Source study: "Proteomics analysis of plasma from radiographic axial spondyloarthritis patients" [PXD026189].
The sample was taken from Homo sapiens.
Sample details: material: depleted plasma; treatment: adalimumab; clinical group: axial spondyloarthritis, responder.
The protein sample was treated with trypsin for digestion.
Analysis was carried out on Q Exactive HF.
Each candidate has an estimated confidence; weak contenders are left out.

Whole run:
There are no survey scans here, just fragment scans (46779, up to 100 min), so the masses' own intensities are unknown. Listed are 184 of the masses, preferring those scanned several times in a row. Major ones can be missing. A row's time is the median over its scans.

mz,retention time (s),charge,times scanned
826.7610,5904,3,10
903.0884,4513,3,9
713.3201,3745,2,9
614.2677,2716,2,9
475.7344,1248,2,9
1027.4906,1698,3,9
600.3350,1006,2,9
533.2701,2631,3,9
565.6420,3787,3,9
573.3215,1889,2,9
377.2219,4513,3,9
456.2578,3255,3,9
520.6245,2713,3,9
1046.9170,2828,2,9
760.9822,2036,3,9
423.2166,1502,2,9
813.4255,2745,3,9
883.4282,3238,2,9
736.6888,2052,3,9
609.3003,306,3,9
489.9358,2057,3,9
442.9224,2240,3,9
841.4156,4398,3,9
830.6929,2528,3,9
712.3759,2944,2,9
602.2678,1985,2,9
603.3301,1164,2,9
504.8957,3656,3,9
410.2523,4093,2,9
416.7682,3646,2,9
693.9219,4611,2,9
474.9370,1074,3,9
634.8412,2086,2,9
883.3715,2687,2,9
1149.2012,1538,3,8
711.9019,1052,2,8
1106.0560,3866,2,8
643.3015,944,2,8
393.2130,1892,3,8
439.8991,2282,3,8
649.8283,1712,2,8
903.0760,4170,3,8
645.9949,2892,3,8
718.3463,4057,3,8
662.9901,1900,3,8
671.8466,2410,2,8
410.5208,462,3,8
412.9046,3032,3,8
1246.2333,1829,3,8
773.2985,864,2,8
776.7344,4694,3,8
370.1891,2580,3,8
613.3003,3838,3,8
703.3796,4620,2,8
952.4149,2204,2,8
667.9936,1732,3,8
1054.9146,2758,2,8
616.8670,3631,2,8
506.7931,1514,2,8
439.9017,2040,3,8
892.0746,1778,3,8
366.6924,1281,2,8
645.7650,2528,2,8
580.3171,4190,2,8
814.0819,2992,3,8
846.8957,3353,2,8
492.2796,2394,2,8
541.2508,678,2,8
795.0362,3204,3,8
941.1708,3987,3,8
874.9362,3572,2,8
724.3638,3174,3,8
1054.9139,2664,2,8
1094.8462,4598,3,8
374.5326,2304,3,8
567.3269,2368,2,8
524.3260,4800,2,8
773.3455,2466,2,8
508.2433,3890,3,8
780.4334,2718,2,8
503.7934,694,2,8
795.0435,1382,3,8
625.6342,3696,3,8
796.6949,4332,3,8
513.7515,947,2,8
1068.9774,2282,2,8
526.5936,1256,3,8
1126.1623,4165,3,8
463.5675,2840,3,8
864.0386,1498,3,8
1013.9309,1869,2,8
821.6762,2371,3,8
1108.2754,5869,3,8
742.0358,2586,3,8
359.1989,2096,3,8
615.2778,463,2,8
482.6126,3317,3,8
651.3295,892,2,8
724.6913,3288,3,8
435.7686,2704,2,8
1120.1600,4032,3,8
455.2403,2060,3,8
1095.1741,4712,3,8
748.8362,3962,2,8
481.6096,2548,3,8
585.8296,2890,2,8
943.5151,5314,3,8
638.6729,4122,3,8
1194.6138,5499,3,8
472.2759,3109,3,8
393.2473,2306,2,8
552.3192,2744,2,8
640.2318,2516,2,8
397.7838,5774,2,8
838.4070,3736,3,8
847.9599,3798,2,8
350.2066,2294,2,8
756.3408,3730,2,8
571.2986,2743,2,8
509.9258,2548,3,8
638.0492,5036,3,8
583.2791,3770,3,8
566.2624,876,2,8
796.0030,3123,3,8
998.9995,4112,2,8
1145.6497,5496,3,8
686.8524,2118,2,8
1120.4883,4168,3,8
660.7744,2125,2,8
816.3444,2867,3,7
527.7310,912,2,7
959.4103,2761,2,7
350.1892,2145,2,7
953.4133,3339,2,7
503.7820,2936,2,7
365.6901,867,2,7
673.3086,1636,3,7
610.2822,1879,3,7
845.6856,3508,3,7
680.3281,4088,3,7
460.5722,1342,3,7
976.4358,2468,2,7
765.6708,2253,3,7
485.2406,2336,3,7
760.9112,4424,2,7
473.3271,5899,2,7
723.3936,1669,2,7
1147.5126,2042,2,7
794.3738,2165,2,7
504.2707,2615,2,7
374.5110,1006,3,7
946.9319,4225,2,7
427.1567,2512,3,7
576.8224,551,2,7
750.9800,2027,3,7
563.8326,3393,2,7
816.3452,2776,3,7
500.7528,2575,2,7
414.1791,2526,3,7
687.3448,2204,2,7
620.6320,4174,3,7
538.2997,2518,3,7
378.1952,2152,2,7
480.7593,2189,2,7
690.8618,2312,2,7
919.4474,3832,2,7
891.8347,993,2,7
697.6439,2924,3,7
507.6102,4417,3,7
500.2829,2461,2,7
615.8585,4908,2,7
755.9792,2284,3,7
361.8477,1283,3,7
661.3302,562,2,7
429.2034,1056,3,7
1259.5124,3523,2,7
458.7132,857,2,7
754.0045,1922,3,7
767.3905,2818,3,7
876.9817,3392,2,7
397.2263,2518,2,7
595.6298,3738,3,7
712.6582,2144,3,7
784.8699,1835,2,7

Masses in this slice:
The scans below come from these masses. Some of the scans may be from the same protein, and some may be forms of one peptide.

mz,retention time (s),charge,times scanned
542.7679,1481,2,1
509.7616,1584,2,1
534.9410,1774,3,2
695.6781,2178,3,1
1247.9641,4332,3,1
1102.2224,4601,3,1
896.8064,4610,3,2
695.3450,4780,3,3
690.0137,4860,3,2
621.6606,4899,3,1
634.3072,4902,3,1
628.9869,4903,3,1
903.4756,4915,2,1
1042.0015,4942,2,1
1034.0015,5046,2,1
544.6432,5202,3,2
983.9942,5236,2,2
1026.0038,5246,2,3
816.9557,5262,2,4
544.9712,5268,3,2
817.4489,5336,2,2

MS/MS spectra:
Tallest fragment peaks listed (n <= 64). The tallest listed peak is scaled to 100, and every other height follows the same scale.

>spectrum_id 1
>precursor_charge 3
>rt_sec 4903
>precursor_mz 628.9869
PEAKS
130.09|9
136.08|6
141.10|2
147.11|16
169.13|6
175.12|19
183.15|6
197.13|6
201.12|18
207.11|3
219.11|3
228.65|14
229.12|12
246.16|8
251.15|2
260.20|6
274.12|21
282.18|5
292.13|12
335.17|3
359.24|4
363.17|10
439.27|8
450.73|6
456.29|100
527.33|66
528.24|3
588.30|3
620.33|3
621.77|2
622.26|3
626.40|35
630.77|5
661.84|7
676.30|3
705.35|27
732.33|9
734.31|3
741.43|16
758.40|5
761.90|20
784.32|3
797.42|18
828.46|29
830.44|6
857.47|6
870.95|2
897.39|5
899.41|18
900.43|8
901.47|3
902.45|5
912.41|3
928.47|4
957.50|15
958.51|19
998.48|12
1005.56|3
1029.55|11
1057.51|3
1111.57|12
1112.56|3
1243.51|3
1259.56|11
Top hit: not identified

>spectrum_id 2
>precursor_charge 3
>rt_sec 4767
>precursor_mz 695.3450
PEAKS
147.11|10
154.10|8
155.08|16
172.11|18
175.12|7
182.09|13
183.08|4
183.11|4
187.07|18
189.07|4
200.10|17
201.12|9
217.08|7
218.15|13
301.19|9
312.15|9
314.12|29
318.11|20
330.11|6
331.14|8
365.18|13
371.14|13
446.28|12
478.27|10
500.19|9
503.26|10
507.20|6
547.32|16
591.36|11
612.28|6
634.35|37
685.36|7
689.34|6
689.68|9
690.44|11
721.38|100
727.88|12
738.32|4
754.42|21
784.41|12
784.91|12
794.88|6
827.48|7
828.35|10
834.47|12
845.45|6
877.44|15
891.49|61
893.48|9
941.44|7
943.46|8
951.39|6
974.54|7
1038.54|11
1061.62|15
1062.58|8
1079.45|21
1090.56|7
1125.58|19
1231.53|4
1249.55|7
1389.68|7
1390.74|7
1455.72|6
Top hit: QAMGELSELSFHYLIM[+15.9949]AK, probability 99%
Peaks accounted for:
147.11,y1+
172.11,a2+
182.09,b2-H2O+
183.08,b2-NH3+
187.07,GE internal
189.07,MG internal
200.10,b2+
201.12,y2-NH3+
217.08,SE internal
218.15,y2+
301.19,y3-CH4SO+
314.12,b3-NH3+
318.11,MGE internal
331.14,b3+
365.18,y3+
371.14,b4-NH3+
478.27,y4+
500.19,b5-NH3+
591.36,y5+
612.28,b6-H2O+
689.34,p-H2O+++
689.68,p-NH3+++
727.88,y12++
754.42,y6+
784.41,y13++
784.91,y13++ isotope
794.88,b14-H2O++
827.48,y7-CH4SO+
828.35,b8-H2O+
845.45,y15-CH4SO++
877.44,y15++
891.49,y7+
941.44,b9-H2O+
974.54,y8-CH4SO+
1038.54,y8+
1125.58,y9+
1390.74,y12-CH4SO+

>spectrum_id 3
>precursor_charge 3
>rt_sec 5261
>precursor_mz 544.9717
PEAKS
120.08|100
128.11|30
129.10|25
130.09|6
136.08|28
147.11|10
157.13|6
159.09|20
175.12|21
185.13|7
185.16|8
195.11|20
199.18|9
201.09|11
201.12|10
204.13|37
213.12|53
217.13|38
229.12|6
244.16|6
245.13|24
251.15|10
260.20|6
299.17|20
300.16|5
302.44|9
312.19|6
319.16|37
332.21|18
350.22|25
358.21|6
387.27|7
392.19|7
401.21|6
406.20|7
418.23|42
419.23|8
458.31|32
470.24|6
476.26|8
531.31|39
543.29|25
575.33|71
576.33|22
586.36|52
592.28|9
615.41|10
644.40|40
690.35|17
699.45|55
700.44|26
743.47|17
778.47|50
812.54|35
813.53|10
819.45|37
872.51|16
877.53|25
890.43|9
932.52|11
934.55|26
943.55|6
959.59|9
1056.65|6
Top hit: QGIPFFAQ[+0.9840]VLLVDGK, probability 98%
Peaks accounted for:
120.08,F immonium
129.10,y1-H2O+
130.09,y1-NH3+
147.11,y1+
204.13,y2+
299.17,b3+
300.16,AQ[+0.9840]V internal
319.16,y3+
358.21,IPF internal
418.23,y4+
531.31,y5+
543.29,b5+
592.28,PFFAQ[+0.9840] internal
644.40,y6+
690.35,b6+
743.47,y7+
872.51,y8+
890.43,b8+
943.55,y9+

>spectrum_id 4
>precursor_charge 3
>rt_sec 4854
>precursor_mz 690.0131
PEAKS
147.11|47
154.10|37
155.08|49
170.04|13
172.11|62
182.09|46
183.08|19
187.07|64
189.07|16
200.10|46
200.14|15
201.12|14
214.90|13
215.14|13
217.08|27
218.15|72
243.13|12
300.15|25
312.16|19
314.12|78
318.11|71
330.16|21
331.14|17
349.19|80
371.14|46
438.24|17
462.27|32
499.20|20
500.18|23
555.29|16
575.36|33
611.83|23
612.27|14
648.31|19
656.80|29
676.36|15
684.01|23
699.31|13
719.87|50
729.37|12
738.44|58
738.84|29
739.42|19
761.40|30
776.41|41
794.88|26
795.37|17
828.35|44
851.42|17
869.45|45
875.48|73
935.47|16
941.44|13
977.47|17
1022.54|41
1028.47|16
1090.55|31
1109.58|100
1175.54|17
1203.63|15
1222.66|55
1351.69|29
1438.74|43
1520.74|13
Relative to scan 2, the neutral mass is about 16.00 Da lighter. Shared peaks include that scan's b2+, b3+, y1+ and y2+. Shifted by that mass: that scan's y3+ to 349.19, y4+ to 462.27, y5+ to 575.36, y7+ to 875.48, y8+ to 1022.54.
Top hit: QAMGELSELSFHYLIMAK, probability 99%
Peaks accounted for:
147.11,y1+
172.11,a2+
182.09,b2-H2O+
183.08,b2-NH3+
187.07,GE internal
189.07,MG internal
200.10,b2+
200.14,y2-H2O+
201.12,y2-NH3+
215.14,EL-CO internal
217.08,SE internal
218.15,y2+
243.13,EL internal
300.15,GEL internal
312.16,ELS-H2O internal
314.12,b3-NH3+
318.11,MGE internal
330.16,ELS internal
331.14,b3+
349.19,y3+
371.14,b4-NH3+
438.24,y7++
462.27,y4+
499.20,b5-H2O+
500.18,b5-NH3+
555.29,y9++
575.36,y5+
611.83,y10++
612.27,b6-H2O+
656.80,b12-H2O++
676.36,y11++
684.01,p-H2O+++
699.31,b7-H2O+
719.87,y12++
776.41,y13++
794.88,b14-H2O++
795.37,b14-NH3++
828.35,b8-H2O+
851.42,b15-H2O++
869.45,y15++
875.48,y7+
941.44,b9-H2O+
1022.54,y8+
1028.47,b10-H2O+
1109.58,y9+
1175.54,b11-H2O+
1222.66,y10+
1351.69,y11+
1438.74,y12+

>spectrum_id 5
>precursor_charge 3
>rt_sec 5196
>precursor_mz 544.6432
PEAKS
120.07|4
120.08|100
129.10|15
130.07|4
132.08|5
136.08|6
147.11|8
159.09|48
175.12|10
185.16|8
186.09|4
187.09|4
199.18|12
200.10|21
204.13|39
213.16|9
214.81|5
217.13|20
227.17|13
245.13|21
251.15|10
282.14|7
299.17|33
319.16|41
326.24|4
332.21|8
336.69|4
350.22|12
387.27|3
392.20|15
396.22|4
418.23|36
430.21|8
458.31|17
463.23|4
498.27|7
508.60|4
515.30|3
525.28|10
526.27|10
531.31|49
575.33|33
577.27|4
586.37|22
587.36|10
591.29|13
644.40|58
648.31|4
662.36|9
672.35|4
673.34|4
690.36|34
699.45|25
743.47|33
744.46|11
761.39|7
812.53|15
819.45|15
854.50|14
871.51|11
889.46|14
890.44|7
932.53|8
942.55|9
Compared with scan 3, the neutral mass is about 0.99 Da lighter. Shared peaks include scan 3's b6+, y1+, y2+, y3+, y4+, y5+, y6+ and y7+. Moved by the same mass: scan 3's y9+ to 942.55.
Top hit: QGIPFFAQVLLVDGK, probability 99%
Peaks accounted for:
120.08,F immonium
129.10,y1-H2O+
147.11,y1+
185.16,VL-CO internal
186.09,b2+
199.18,LL-CO internal
200.10,AQ internal
204.13,y2+
213.16,VL internal
217.13,PF-CO internal
227.17,LL internal
245.13,PF internal
282.14,b3-NH3+
299.17,b3+
319.16,y3+
326.24,VLL internal
392.20,PFF internal
396.22,b4+
418.23,y4+
463.23,PFFA internal
525.28,b5-H2O+
526.27,b5-NH3+
531.31,y5+
591.29,PFFAQ internal
644.40,y6+
662.36,a6+
672.35,b6-H2O+
673.34,b6-NH3+
690.36,b6+
743.47,y7+
761.39,b7+
854.50,y8-NH3+
889.46,b8+
942.55,y9+
Probable second peptide in the scan: HLVPGAPFLLQALVR (3+, m/z 544.33): y1+ 175.12, b2+ 251.15, b3+ 350.22, y3+ 387.27, y4+ 458.31, b6+ 575.33, y5+ 586.37, y6+ 699.45, b8+ 819.45, b9+ 932.53

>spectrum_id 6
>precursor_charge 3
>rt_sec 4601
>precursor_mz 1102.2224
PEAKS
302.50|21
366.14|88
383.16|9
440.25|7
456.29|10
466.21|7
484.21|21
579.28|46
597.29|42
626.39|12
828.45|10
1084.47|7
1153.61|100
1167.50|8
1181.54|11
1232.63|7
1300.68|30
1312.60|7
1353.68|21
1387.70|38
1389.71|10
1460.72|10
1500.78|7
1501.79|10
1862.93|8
Top hit: SGTHTLPVESGDMKGSFALSFPVESDVAPIAR selected as M+2, probability 90%
Peaks accounted for:
383.16,b4+
456.29,y4+
466.21,b5-H2O+
484.21,b5+
579.28,b6-H2O+
597.29,b6+
626.39,y6+
828.45,y8+
1153.61,y11+
1181.54,b12+
1300.68,y12+
1312.60,b13+
1353.68,y26++
1387.70,y13+
1460.72,y28++
1500.78,y14+
1501.79,y14+ isotope
1862.93,y18+

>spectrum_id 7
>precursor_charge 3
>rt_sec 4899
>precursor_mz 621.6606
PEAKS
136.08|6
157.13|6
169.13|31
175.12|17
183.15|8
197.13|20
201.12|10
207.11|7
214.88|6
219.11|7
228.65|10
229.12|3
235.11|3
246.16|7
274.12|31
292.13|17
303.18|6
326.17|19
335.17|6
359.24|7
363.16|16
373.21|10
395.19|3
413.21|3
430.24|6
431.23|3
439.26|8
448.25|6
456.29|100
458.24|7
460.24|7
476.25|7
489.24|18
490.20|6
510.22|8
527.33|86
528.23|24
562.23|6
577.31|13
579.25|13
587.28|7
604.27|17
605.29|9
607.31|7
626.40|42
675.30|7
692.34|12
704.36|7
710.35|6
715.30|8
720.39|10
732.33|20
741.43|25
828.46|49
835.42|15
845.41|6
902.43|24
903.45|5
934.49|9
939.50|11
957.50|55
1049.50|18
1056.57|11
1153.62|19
Top hit: GSFALSFPVESDVAPIAR, probability 99%
Peaks accounted for:
169.13,PV-CO internal
175.12,y1+
197.13,PV internal
201.12,LS internal
207.11,SF-CO internal
219.11,FA internal
228.65,y4++
229.12,VE internal
235.11,SF internal
246.16,y2+
274.12,b3-H2O+
292.13,b3+
326.17,PVE internal
335.17,a4+
359.24,y3+
363.16,b4+
431.23,SFPV internal
439.26,y4-NH3+
448.25,a5+
456.29,y4+
458.24,b5-H2O+
476.25,b5+
527.33,y5+
528.23,PVESD internal
577.31,y11++
626.40,y6+
692.34,b7-H2O+
710.35,b7+
741.43,y7+
828.46,y8+
957.50,y9+
1056.57,y10+
1153.62,y11+

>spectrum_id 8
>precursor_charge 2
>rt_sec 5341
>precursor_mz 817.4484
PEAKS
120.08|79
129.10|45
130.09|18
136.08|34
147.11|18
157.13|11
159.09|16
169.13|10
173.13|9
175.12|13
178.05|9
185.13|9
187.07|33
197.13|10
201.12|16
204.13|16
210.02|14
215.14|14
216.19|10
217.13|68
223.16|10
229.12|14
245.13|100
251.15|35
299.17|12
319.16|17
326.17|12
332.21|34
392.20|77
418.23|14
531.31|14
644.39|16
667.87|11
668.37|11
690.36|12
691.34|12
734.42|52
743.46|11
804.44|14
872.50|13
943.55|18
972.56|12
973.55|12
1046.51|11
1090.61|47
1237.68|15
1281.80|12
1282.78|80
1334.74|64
Against scan 3, this peptide measures about 0.99 Da heavier. Shared peaks include scan 3's y1+, y2+, y3+, y4+, y5+, y6+, y7+ and y9+. Moved by the same mass: that scan's b6+ to 691.34.
Top hit: Q[+0.9840]GIPFFAQ[+0.9840]VLLVDGK, probability 65% / QGIPFFAQ[+0.9840]VLLVDGK selected as M+1, probability 35%
A deamidated peptide is hard to tell from a heavier isotope of the unmodified one.
Peaks accounted for (top candidate):
120.08,F immonium
129.10,y1-H2O+
130.09,y1-NH3+
147.11,y1+
187.07,b2+
204.13,y2+
319.16,y3+
392.20,PFF internal
418.23,y4+
531.31,y5+
644.39,y6+
667.87,y12++
668.37,y12++ isotope
691.34,b6+
743.46,y7+
943.55,y9+
1090.61,y10+
1237.68,y11+
1334.74,y12+

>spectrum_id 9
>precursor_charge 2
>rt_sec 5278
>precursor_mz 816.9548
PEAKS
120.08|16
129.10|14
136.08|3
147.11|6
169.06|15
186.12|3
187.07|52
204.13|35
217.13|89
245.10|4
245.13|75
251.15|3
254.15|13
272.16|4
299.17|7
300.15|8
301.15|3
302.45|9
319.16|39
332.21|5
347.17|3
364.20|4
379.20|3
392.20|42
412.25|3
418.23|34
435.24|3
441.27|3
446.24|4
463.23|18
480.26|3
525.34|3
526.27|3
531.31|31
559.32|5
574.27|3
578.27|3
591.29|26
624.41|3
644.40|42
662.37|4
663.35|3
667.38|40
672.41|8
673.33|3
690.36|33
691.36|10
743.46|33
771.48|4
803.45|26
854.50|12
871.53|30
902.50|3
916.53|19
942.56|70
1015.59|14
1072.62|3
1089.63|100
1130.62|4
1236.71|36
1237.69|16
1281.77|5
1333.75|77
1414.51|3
Same neutral mass as scan 3, at another charge and at about the same time. A modification may sit on another residue here, which would move the fragments between the two sites. The peaks in common include scan 3's y1+, y2+, y3+, y4+, y5+, y6+ and y7+.
Top hit: Q[+0.9840]GIPFFAQVLLVDGK, probability 99%
Peaks accounted for:
120.08,F immonium
129.10,y1-H2O+
147.11,y1+
169.06,b2-H2O+
186.12,y2-H2O+
187.07,b2+
204.13,y2+
217.13,PF-CO internal
245.13,PF internal
272.16,a3+
299.17,AQV internal
300.15,b3+
301.15,y3-H2O+
319.16,y3+
347.17,FAQ internal
379.20,b4-H2O+
392.20,PFF internal
412.25,AQVL internal
418.23,y4+
441.27,LLVD internal
446.24,FAQV internal
463.23,PFFA internal
526.27,b5-H2O+
531.31,y5+
591.29,PFFAQ internal
644.40,y6+
663.35,a6+
667.38,y12++
673.33,b6-H2O+
690.36,PFFAQV internal
691.36,b6+
743.46,y7+
854.50,y8-NH3+
871.53,y8+
942.56,y9+
1072.62,y10-NH3+
1089.63,y10+
1236.71,y11+
1333.75,y12+

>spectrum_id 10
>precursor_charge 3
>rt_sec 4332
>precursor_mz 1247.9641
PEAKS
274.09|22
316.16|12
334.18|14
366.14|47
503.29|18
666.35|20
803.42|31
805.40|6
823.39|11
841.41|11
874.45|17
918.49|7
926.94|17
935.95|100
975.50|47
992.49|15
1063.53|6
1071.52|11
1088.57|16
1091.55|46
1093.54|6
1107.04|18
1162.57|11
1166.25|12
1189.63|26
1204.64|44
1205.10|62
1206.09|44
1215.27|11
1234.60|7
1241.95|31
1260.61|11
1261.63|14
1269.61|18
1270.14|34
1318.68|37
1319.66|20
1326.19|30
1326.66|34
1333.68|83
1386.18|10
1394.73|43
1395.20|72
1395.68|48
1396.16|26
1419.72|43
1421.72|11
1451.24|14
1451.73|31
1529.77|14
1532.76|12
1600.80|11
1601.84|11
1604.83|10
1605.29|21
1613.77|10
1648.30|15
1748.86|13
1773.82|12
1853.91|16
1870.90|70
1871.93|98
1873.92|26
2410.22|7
Top hit: VFSLSGSYIHLEPVAGTLPC[+57.0215]GHTETITAHYTLNR, probability 99%
Peaks accounted for:
316.16,b3-H2O+
334.18,b3+
503.29,y4+
666.35,y5+
803.42,y6+
823.39,b8-H2O+
841.41,b8+
874.45,y7+
926.94,y16-H2O++
935.95,y16++
975.50,y8+
992.49,y17++
1071.52,y19++
1088.57,y9+
1091.55,b10+
1093.54,b21++
1107.04,y20++
1189.63,y10+
1204.64,b11+
1205.10,y22++
1241.95,p-H2O+++
1260.61,y23-H2O++
1269.61,y23++
1318.68,y11+
1333.68,b12+
1386.18,y25-NH3++
1419.72,y12+
1451.24,y26++
1451.73,y26++ isotope
1529.77,b14+
1532.76,y27++
1613.77,y14+
1648.30,y30++
1773.82,y15+
1870.90,y16+

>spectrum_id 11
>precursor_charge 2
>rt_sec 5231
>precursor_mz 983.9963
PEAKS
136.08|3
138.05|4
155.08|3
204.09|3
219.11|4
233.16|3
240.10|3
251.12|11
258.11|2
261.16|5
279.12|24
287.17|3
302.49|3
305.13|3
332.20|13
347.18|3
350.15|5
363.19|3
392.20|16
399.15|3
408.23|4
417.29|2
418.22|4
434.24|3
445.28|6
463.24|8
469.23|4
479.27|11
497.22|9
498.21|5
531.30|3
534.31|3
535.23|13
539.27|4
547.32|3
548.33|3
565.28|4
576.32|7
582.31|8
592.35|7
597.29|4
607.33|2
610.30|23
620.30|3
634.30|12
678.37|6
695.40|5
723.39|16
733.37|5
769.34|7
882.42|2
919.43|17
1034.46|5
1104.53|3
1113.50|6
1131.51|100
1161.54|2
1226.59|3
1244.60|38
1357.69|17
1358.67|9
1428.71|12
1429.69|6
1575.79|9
Top hit: MFIFAILPDGEVVGDSEK, probability 99%
Peaks accounted for:
219.11,FA internal
233.16,FI-CO internal
251.12,a2+
261.16,FI internal
279.12,b2+
332.20,IFA internal
363.19,y3+
392.20,b3+
399.15,PDGE internal
408.23,FIF internal
445.28,IFAI internal
479.27,FIFA internal
535.23,y5+
539.27,b4+
582.31,a5+
597.29,PDGEVV internal
610.30,b5+
634.30,y6+
695.40,a6+
723.39,b6+
733.37,y7+
919.43,y9+
1034.46,y10+
1113.50,y11-H2O+
1131.51,y11+
1226.59,y12-H2O+
1244.60,y12+
1357.69,y13+
1428.71,y14+
1575.79,y15+

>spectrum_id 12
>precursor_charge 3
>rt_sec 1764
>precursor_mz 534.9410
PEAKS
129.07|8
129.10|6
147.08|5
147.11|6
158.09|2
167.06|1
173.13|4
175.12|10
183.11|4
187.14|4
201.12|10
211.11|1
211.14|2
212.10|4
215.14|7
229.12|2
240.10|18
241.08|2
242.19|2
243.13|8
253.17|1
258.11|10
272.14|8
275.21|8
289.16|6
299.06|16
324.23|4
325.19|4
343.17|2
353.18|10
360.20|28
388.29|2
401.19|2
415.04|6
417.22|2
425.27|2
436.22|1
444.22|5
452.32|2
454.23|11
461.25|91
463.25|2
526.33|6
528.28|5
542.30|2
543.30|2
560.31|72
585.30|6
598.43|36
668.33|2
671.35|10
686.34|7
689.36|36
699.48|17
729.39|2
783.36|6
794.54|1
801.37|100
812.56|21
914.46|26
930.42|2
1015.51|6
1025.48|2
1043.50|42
Top hit: IREEGTDLEVTANR, probability 99%
Peaks accounted for:
158.09,y1-NH3+
173.13,VT-CO internal
175.12,y1+
183.11,VT-H2O internal
201.12,VT internal
215.14,LE-CO internal
229.12,DL internal
243.13,LE internal
253.17,b2-NH3+
272.14,y2-NH3+
289.16,y2+
343.17,y3-NH3+
360.20,y3+
401.19,b7++
444.22,y4-NH3+
461.25,y4+
528.28,b4+
542.30,y5-H2O+
560.31,y5+
585.30,b5+
668.33,b6-H2O+
671.35,y6-H2O+
686.34,b6+
689.36,y6+
783.36,b7-H2O+
801.37,b7+
914.46,b8+
1015.51,a9+
1043.50,b9+
Probable second peptide in the scan: EQLTPLIKK (2+, m/z 535.33): y1+ 147.11, b2+ 258.11, y2+ 275.21, y3+ 388.29, y5+ 598.43, y6+ 699.48, y7+ 812.56

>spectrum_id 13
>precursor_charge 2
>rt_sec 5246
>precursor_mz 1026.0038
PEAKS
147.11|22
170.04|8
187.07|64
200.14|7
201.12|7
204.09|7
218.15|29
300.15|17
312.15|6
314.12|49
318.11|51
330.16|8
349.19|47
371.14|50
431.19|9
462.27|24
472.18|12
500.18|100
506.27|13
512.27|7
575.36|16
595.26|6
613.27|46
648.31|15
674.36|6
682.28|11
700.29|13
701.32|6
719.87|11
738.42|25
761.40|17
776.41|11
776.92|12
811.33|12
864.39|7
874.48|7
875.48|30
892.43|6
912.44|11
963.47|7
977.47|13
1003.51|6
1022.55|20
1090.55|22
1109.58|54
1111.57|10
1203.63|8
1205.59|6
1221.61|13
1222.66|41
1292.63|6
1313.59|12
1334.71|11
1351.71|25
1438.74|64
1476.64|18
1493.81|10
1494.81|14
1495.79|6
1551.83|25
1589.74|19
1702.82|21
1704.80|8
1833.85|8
Relative to scan 4, this peptide measures about 17.02 Da lighter. Shared peaks include that scan's y7+, y8+, y9+, y10+, y11+, y12+, y12++ and y13++. Moved by the same mass: scan 4's b3+ to 314.12.
Top hit: [-17.0265]-QAMGELSELSFHYLIMAK, probability 99%
Peaks accounted for:
147.11,y1+
187.07,GE internal
200.14,y2-H2O+
201.12,y2-NH3+
218.15,y2+
300.15,GEL internal
312.15,ELS-H2O internal
314.12,b3+
318.11,MGE internal
330.16,ELS internal
349.19,y3+
371.14,b4+
431.19,MGEL internal
462.27,y4+
472.18,a5+
500.18,b5+
575.36,y5+
595.26,b6-H2O+
613.27,b6+
682.28,b7-H2O+
700.29,b7+
719.87,y12++
738.42,y6+
776.41,y13++
776.92,y13++ isotope
811.33,b8-H2O+
875.48,y7+
1022.55,y8+
1109.58,y9+
1222.66,y10+
1313.59,b12+
1351.71,y11+
1438.74,y12+
1476.64,b13+
1551.83,y13+
1589.74,b14+
1702.82,b15+
1833.85,b16+

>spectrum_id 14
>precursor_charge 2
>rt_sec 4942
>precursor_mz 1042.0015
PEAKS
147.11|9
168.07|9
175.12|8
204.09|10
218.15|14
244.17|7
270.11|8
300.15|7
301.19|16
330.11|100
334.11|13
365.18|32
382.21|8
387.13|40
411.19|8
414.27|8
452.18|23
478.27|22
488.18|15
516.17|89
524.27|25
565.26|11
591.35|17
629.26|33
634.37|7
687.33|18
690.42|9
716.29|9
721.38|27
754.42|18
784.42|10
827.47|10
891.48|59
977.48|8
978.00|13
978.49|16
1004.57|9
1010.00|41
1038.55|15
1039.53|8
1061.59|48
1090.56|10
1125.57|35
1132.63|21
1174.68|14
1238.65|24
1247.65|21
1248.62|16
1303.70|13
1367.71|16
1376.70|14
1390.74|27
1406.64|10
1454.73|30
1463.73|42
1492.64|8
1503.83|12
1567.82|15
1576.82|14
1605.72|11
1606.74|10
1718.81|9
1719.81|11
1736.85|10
Against scan 2, the neutral mass is about 1.02 Da lighter. The peaks in common include scan 2's y3+, y4+, y5+, y6+, y7+, y8+, y9+ and y13++. Shifted by that mass: that scan's b3+ to 330.11.
Top hit: [-17.0265]-QAM[+15.9949]GELSELSFHYLIM[+15.9949]AK, probability 99%
Peaks accounted for:
147.11,y1+
218.15,y2+
300.15,GEL internal
301.19,y3-CH4SO+
330.11,b3+
334.11,M[+15.9949]GE internal
365.18,y3+
387.13,b4+
414.27,y4-CH4SO+
452.18,b5-CH4SO+
478.27,y4+
488.18,a5+
516.17,b5+
565.26,b6-CH4SO+
591.35,y5+
629.26,b6+
690.42,y6-CH4SO+
716.29,b7+
754.42,y6+
784.42,y13++
827.47,y7-CH4SO+
891.48,y7+
977.48,y17-H2O++
1010.00,p-CH4SO++
1038.55,y8+
1125.57,y9+
1238.65,y10+
1303.70,y11-CH4SO+
1367.71,y11+
1390.74,y12-CH4SO+
1454.73,y12+
1492.64,b13+
1567.82,y13+
1605.72,b14+
1718.81,b15+
1719.81,b15+ isotope
1736.85,y15-NH3+
Probable second peptide in the scan: AGAFC[+57.0215]LSEDAGLGISSTASLR (2+, m/z 1042.01): y1+ 175.12, y7+ 721.38, y10+ 1004.57, y11+ 1061.59, y12+ 1132.63, y13+ 1247.65, y14+ 1376.70, y15+ 1463.73, y16+ 1576.82

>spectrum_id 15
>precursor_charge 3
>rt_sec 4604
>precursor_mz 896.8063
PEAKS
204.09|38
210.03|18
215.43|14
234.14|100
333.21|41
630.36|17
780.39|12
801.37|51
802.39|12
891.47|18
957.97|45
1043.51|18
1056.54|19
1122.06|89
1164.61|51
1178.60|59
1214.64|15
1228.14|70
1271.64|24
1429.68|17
Top hit: IREEGTDLEVTAN[+0.9840]RISEITNIVSK, probability 90%
Peaks accounted for:
234.14,y2+
333.21,y3+
630.36,y11++
801.37,b7+
957.97,b17++
1043.51,b9+
1056.54,b19-NH3++
1122.06,b20++
1178.60,b21++
1228.14,b22++
1271.64,b23++
1429.68,b13+

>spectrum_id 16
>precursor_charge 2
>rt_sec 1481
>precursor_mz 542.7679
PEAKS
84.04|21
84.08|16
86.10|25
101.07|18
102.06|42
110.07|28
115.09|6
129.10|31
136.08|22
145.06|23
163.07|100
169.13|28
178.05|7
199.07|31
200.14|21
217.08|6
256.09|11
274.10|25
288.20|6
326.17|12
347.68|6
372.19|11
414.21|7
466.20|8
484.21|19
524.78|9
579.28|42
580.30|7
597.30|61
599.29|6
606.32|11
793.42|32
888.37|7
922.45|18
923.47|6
Top hit: SGTHTLPVESG, probability 99%
Peaks accounted for:
84.04,E-H2O immonium
86.10,L/I immonium
102.06,E immonium
110.07,H immonium
145.06,b2+
163.07,y2+
199.07,ES-H2O internal
217.08,ES internal
274.10,y3-H2O+
326.17,PVE internal
347.68,b7++
466.20,b5-H2O+
484.21,b5+
579.28,b6-H2O+
597.30,b6+
793.42,b8+

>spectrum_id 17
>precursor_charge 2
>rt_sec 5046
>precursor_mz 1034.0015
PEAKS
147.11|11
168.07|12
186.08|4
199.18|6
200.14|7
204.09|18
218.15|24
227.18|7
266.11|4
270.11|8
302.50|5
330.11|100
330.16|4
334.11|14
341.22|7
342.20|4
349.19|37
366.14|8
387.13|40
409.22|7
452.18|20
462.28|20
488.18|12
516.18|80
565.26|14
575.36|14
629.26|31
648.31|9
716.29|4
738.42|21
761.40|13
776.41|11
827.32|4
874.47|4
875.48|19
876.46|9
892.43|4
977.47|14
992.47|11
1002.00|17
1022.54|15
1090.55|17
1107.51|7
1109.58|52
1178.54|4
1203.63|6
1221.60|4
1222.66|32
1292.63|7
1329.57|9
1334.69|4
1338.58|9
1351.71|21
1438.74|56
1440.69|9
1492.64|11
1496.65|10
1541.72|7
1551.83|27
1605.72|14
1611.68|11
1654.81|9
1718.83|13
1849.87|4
Compared with scan 14, this peptide measures about 16.00 Da lighter. The peaks in common include scan 14's b4+, b5+, b6+, b7+, b13+, b14+, y1+ and y2+. Shifted by that mass: that scan's y3+ to 349.19, y4+ to 462.28, y5+ to 575.36, y6+ to 738.42, y7+ to 875.48.
Top hit: [-17.0265]-QAM[+15.9949]GELSELSFHYLIMAK, probability 99%
Peaks accounted for:
147.11,y1+
200.14,y2-H2O+
218.15,y2+
266.11,b3-CH4SO+
330.11,b3+
334.11,M[+15.9949]GE internal
349.19,y3+
387.13,b4+
452.18,b5-CH4SO+
462.28,y4+
488.18,a5+
516.18,b5+
565.26,b6-CH4SO+
575.36,y5+
629.26,b6+
716.29,b7+
738.42,y6+
776.41,y13++
827.32,b8-H2O+
875.48,y7+
1002.00,p-CH4SO++
1022.54,y8+
1109.58,y9+
1222.66,y10+
1329.57,b12+
1334.69,y11-NH3+
1351.71,y11+
1438.74,y12+
1492.64,b13+
1551.83,y13+
1605.72,b14+
1654.81,b15-CH4SO+
Probable second peptide in the scan: LLNLDGTC[+57.0215]ADSYSFVFSR (2+, m/z 1032.98): b2+ 227.18, b3+ 341.22, y3+ 409.22, y9+ 1107.51, y10+ 1178.54, y11+ 1338.58, y13+ 1496.65, y14+ 1611.68

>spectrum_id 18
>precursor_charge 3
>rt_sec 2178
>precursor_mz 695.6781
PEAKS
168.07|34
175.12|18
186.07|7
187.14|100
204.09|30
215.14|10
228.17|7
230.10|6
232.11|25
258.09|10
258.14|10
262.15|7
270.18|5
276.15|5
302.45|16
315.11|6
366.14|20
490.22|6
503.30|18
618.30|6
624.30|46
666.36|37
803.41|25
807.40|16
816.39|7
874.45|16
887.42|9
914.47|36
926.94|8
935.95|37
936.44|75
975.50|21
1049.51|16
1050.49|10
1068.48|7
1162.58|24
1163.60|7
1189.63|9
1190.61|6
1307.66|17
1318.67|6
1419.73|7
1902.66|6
Against scan 10, this peptide measures about 1656.86 Da lighter. The peaks in common include scan 10's y5+, y6+, y7+, y8+, y10+, y11+, y12+ and y16++.
Top hit: TLPC[+57.0215]GHTETITAHYTLNR, probability 99%
Peaks accounted for:
175.12,y1+
187.14,a2+
215.14,b2+
230.10,PC[+57.0215]-CO internal
258.09,PC[+57.0215] internal
315.11,PC[+57.0215]G internal
490.22,b9-H2O++
503.30,y4+
624.30,y16+++
666.36,y5+
803.41,y6+
807.40,y14++
874.45,y7+
887.42,y15++
926.94,y16-H2O++
935.95,y16++
975.50,y8+
1189.63,y10+
1318.67,y11+
1419.73,y12+

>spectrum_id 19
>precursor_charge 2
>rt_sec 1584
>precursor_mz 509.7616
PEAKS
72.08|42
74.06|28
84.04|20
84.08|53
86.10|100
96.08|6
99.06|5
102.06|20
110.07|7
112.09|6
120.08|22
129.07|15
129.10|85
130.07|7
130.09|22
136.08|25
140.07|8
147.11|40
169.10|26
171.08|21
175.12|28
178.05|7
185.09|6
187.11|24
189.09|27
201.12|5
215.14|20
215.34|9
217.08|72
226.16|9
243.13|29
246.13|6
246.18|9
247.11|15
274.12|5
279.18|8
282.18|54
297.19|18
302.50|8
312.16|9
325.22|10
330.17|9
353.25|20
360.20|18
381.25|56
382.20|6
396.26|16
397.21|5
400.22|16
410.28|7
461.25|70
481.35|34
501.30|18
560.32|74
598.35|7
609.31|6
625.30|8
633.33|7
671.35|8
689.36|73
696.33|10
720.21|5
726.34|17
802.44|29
Against scan 12, the neutral mass is about 584.29 Da lighter. The peaks in common include that scan's y1+, y3+, y4+, y5+ and y6+. Shifted by that mass: that scan's b7+ to 217.08 (b2+ here), b8+ to 330.17 (b3+ here).
Top hit: TDLEVTANR, probability 99%
Peaks accounted for:
72.08,V immonium
74.06,a1+
84.04,E-H2O immonium
86.10,L/I immonium
102.06,E immonium
112.09,R-NH3 immonium
175.12,y1+
189.09,a2+
201.12,VT internal
215.14,LE-CO internal
217.08,b2+
243.13,LE internal
312.16,b3-H2O+
330.17,b3+
360.20,y3+
461.25,y4+
560.32,y5+
671.35,y6-H2O+
689.36,y6+
802.44,y7+

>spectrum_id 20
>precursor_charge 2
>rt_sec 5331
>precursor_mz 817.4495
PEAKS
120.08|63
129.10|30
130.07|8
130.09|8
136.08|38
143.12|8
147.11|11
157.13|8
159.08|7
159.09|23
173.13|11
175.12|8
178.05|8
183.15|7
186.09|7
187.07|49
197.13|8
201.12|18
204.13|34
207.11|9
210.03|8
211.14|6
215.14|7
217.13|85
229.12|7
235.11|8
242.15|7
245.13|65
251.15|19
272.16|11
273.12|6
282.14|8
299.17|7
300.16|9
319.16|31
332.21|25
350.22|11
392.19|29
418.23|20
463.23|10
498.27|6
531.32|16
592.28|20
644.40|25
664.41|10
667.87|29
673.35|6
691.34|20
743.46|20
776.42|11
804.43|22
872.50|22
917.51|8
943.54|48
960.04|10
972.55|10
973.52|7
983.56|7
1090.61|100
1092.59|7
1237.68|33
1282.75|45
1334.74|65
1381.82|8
Relative to scan 9, this peptide measures about 0.99 Da heavier. The peaks in common include scan 9's b6+, y1+, y2+, y3+, y4+, y5+, y6+ and y7+. Shifted by that mass, divided by the ion's charge: scan 9's y9+ to 943.54, y10+ to 1090.61, y11+ to 1237.68, y12+ to 1334.74, y12++ to 667.87.
Top hit: Q[+0.9840]GIPFFAQ[+0.9840]VLLVDGK, probability 98%
Peaks accounted for:
120.08,F immonium
129.10,y1-H2O+
130.09,y1-NH3+
147.11,y1+
159.08,a2+
183.15,IP-CO internal
187.07,b2+
201.12,Q[+0.9840]V-CO internal
204.13,y2+
211.14,IP internal
217.13,PF-CO internal
229.12,Q[+0.9840]V internal
245.13,PF internal
272.16,a3+
282.14,b3-H2O+
300.16,b3+
319.16,y3+
392.19,PFF internal
418.23,y4+
463.23,PFFA internal
531.32,y5+
592.28,PFFAQ[+0.9840] internal
644.40,y6+
667.87,y12++
691.34,b6+
743.46,y7+
872.50,y8+
943.54,y9+
1090.61,y10+
1237.68,y11+
1334.74,y12+

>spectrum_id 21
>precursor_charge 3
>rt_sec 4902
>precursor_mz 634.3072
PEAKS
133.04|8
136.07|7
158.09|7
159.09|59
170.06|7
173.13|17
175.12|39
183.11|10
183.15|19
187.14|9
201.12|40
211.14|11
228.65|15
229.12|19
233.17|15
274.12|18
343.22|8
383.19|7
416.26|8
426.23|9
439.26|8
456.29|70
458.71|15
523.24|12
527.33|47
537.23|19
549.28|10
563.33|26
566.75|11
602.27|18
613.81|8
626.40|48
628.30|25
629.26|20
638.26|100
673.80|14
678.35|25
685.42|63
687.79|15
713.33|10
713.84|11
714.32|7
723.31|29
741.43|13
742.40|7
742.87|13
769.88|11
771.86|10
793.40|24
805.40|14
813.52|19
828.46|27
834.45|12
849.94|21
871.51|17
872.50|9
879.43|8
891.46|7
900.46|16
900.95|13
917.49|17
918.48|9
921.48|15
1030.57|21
Relative to scan 7, this peptide measures about 37.94 Da heavier. The peaks in common include scan 7's y1+, y4+, y4++, y5+, y6+, y7+ and y8+.
Top hit: GSFALSFPVESDVAPIAR + a calcium ion in place of two protons (+37.947 Da) (site open), probability 90%
Peaks accounted for:
158.09,y1-NH3+
175.12,y1+
228.65,y4++
274.12,b3-H2O+
383.19,DVAP internal
439.26,y4-NH3+
456.29,y4+
527.33,y5+
626.40,y6+
628.30,p-H2O+++
713.33,y13++
713.84,y13++ isotope
741.43,y7+
769.88,y14++
805.40,y15++
828.46,y8+

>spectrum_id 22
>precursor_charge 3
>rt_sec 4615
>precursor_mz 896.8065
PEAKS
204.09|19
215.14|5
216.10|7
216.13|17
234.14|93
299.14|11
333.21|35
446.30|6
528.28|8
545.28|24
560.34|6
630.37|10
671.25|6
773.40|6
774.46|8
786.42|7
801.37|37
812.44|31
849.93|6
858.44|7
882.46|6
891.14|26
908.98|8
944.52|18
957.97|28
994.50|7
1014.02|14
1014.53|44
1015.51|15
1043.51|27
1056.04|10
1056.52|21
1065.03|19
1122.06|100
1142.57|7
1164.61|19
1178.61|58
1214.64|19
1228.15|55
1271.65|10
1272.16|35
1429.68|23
The same precursor as scan 15 and at about the same time. The peaks in common include scan 15's b17++, b20++, b21++, b22++, b23++, y2+, y3+ and y11++.
Top hit: IREEGTDLEVTAN[+0.9840]RISEITNIVSK, probability 98%
Peaks accounted for:
215.14,y4-NH3++
216.10,TN internal
216.13,y2-H2O+
234.14,y2+
333.21,y3+
446.30,y4+
528.28,b4+
560.34,y5+
630.37,y11++
774.46,y7+
801.37,b7+
849.93,b15++
891.14,p-NH3+++
944.52,y17++
957.97,b17++
1014.53,b18++
1015.51,a9+
1043.51,b9+
1056.04,b19-H2O++
1056.52,b19-NH3++
1065.03,b19++
1122.06,b20++
1142.57,b10+
1178.61,b21++
1228.15,b22++
1271.65,b23++
1429.68,b13+

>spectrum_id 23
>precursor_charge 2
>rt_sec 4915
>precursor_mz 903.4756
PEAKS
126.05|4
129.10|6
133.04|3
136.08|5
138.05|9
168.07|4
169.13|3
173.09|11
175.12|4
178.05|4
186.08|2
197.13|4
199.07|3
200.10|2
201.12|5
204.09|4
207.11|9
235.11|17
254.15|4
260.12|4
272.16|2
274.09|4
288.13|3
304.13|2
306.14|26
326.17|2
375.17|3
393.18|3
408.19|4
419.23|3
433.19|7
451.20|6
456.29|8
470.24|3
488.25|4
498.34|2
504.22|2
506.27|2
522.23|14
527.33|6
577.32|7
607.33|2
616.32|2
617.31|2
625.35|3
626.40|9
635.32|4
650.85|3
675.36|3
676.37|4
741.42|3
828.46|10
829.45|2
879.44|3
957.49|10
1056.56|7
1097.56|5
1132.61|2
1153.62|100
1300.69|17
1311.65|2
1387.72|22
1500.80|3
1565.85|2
Relative to scan 7, this peptide measures about 57.02 Da lighter. Recurring here: scan 7's y5+, y6+, y7+, y8+, y9+, y10+, y11+ and y11++. Shifted by that mass: that scan's b3+ to 235.11 (b2+ here), b4+ to 306.14 (b3+ here), b5+ to 419.23 (b4+ here).
Top hit: SFALSFPVESDVAPIAR, probability 99%
Peaks accounted for:
169.13,PV-CO internal
175.12,y1+
197.13,PV internal
201.12,LS internal
207.11,a2+
235.11,b2+
254.15,ALS-H2O internal
272.16,ALS internal
288.13,b3-H2O+
306.14,b3+
326.17,PVE internal
419.23,b4+
456.29,y4+
470.24,y9-H2O++
488.25,b5-H2O+
506.27,b5+
527.33,y5+
577.32,y11++
626.40,y6+
635.32,b6-H2O+
650.85,y12++
741.42,y7+
828.46,y8+
957.49,y9+
1056.56,y10+
1153.62,y11+
1300.69,y12+
1387.72,y13+
1500.80,y14+

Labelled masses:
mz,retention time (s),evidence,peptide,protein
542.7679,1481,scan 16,SGTHTLPVESG,PZP
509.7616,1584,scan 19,TDLEVTANR,PZP
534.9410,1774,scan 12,IREEGTDLEVTANR,PZP
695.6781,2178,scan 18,TLPC[+57.0215]GHTETITAHYTLNR,PZP
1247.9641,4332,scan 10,VFSLSGSYIHLEPVAGTLPC[+57.0215]GHTETITAHYTLNR,PZP
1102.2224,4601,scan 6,SGTHTLPVESGDMKGSFALSFPVESDVAPIAR selected as M+2,PZP
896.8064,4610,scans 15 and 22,IREEGTDLEVTAN[+0.9840]RISEITNIVSK,PZP
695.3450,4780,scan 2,QAMGELSELSFHYLIM[+15.9949]AK,PZP
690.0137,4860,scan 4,QAMGELSELSFHYLIMAK,PZP
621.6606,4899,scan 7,GSFALSFPVESDVAPIAR,PZP
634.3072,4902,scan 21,"GSFALSFPVESDVAPIAR plus a calcium ion in place of two protons (+37.947 Da), site not determined",PZP
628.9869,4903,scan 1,unassigned,-
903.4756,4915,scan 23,SFALSFPVESDVAPIAR,PZP
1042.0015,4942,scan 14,[-17.0265]-QAM[+15.9949]GELSELSFHYLIM[+15.9949]AK,PZP
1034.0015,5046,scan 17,[-17.0265]-QAM[+15.9949]GELSELSFHYLIMAK,PZP
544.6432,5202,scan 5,QGIPFFAQVLLVDGK,PZP
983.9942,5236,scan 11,MFIFAILPDGEVVGDSEK,PZP
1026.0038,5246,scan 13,[-17.0265]-QAMGELSELSFHYLIMAK,PZP
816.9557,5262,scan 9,Q[+0.9840]GIPFFAQVLLVDGK,PZP
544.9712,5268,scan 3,QGIPFFAQ[+0.9840]VLLVDGK,PZP
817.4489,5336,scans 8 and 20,Q[+0.9840]GIPFFAQ[+0.9840]VLLVDGK,PZP

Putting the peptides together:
- Scans 2, 3, 4, 5, 6, 7, 8, 9, 10, 11, 12, 13, 14, 15, 16, 17, 18, 19, 20, 21, 22 and 23: 12 peptides of Pregnancy zone protein (PZP, P20742). These scans cover residues 322-345, 357-371, 447-498 and 504-553 of its 1482 residues.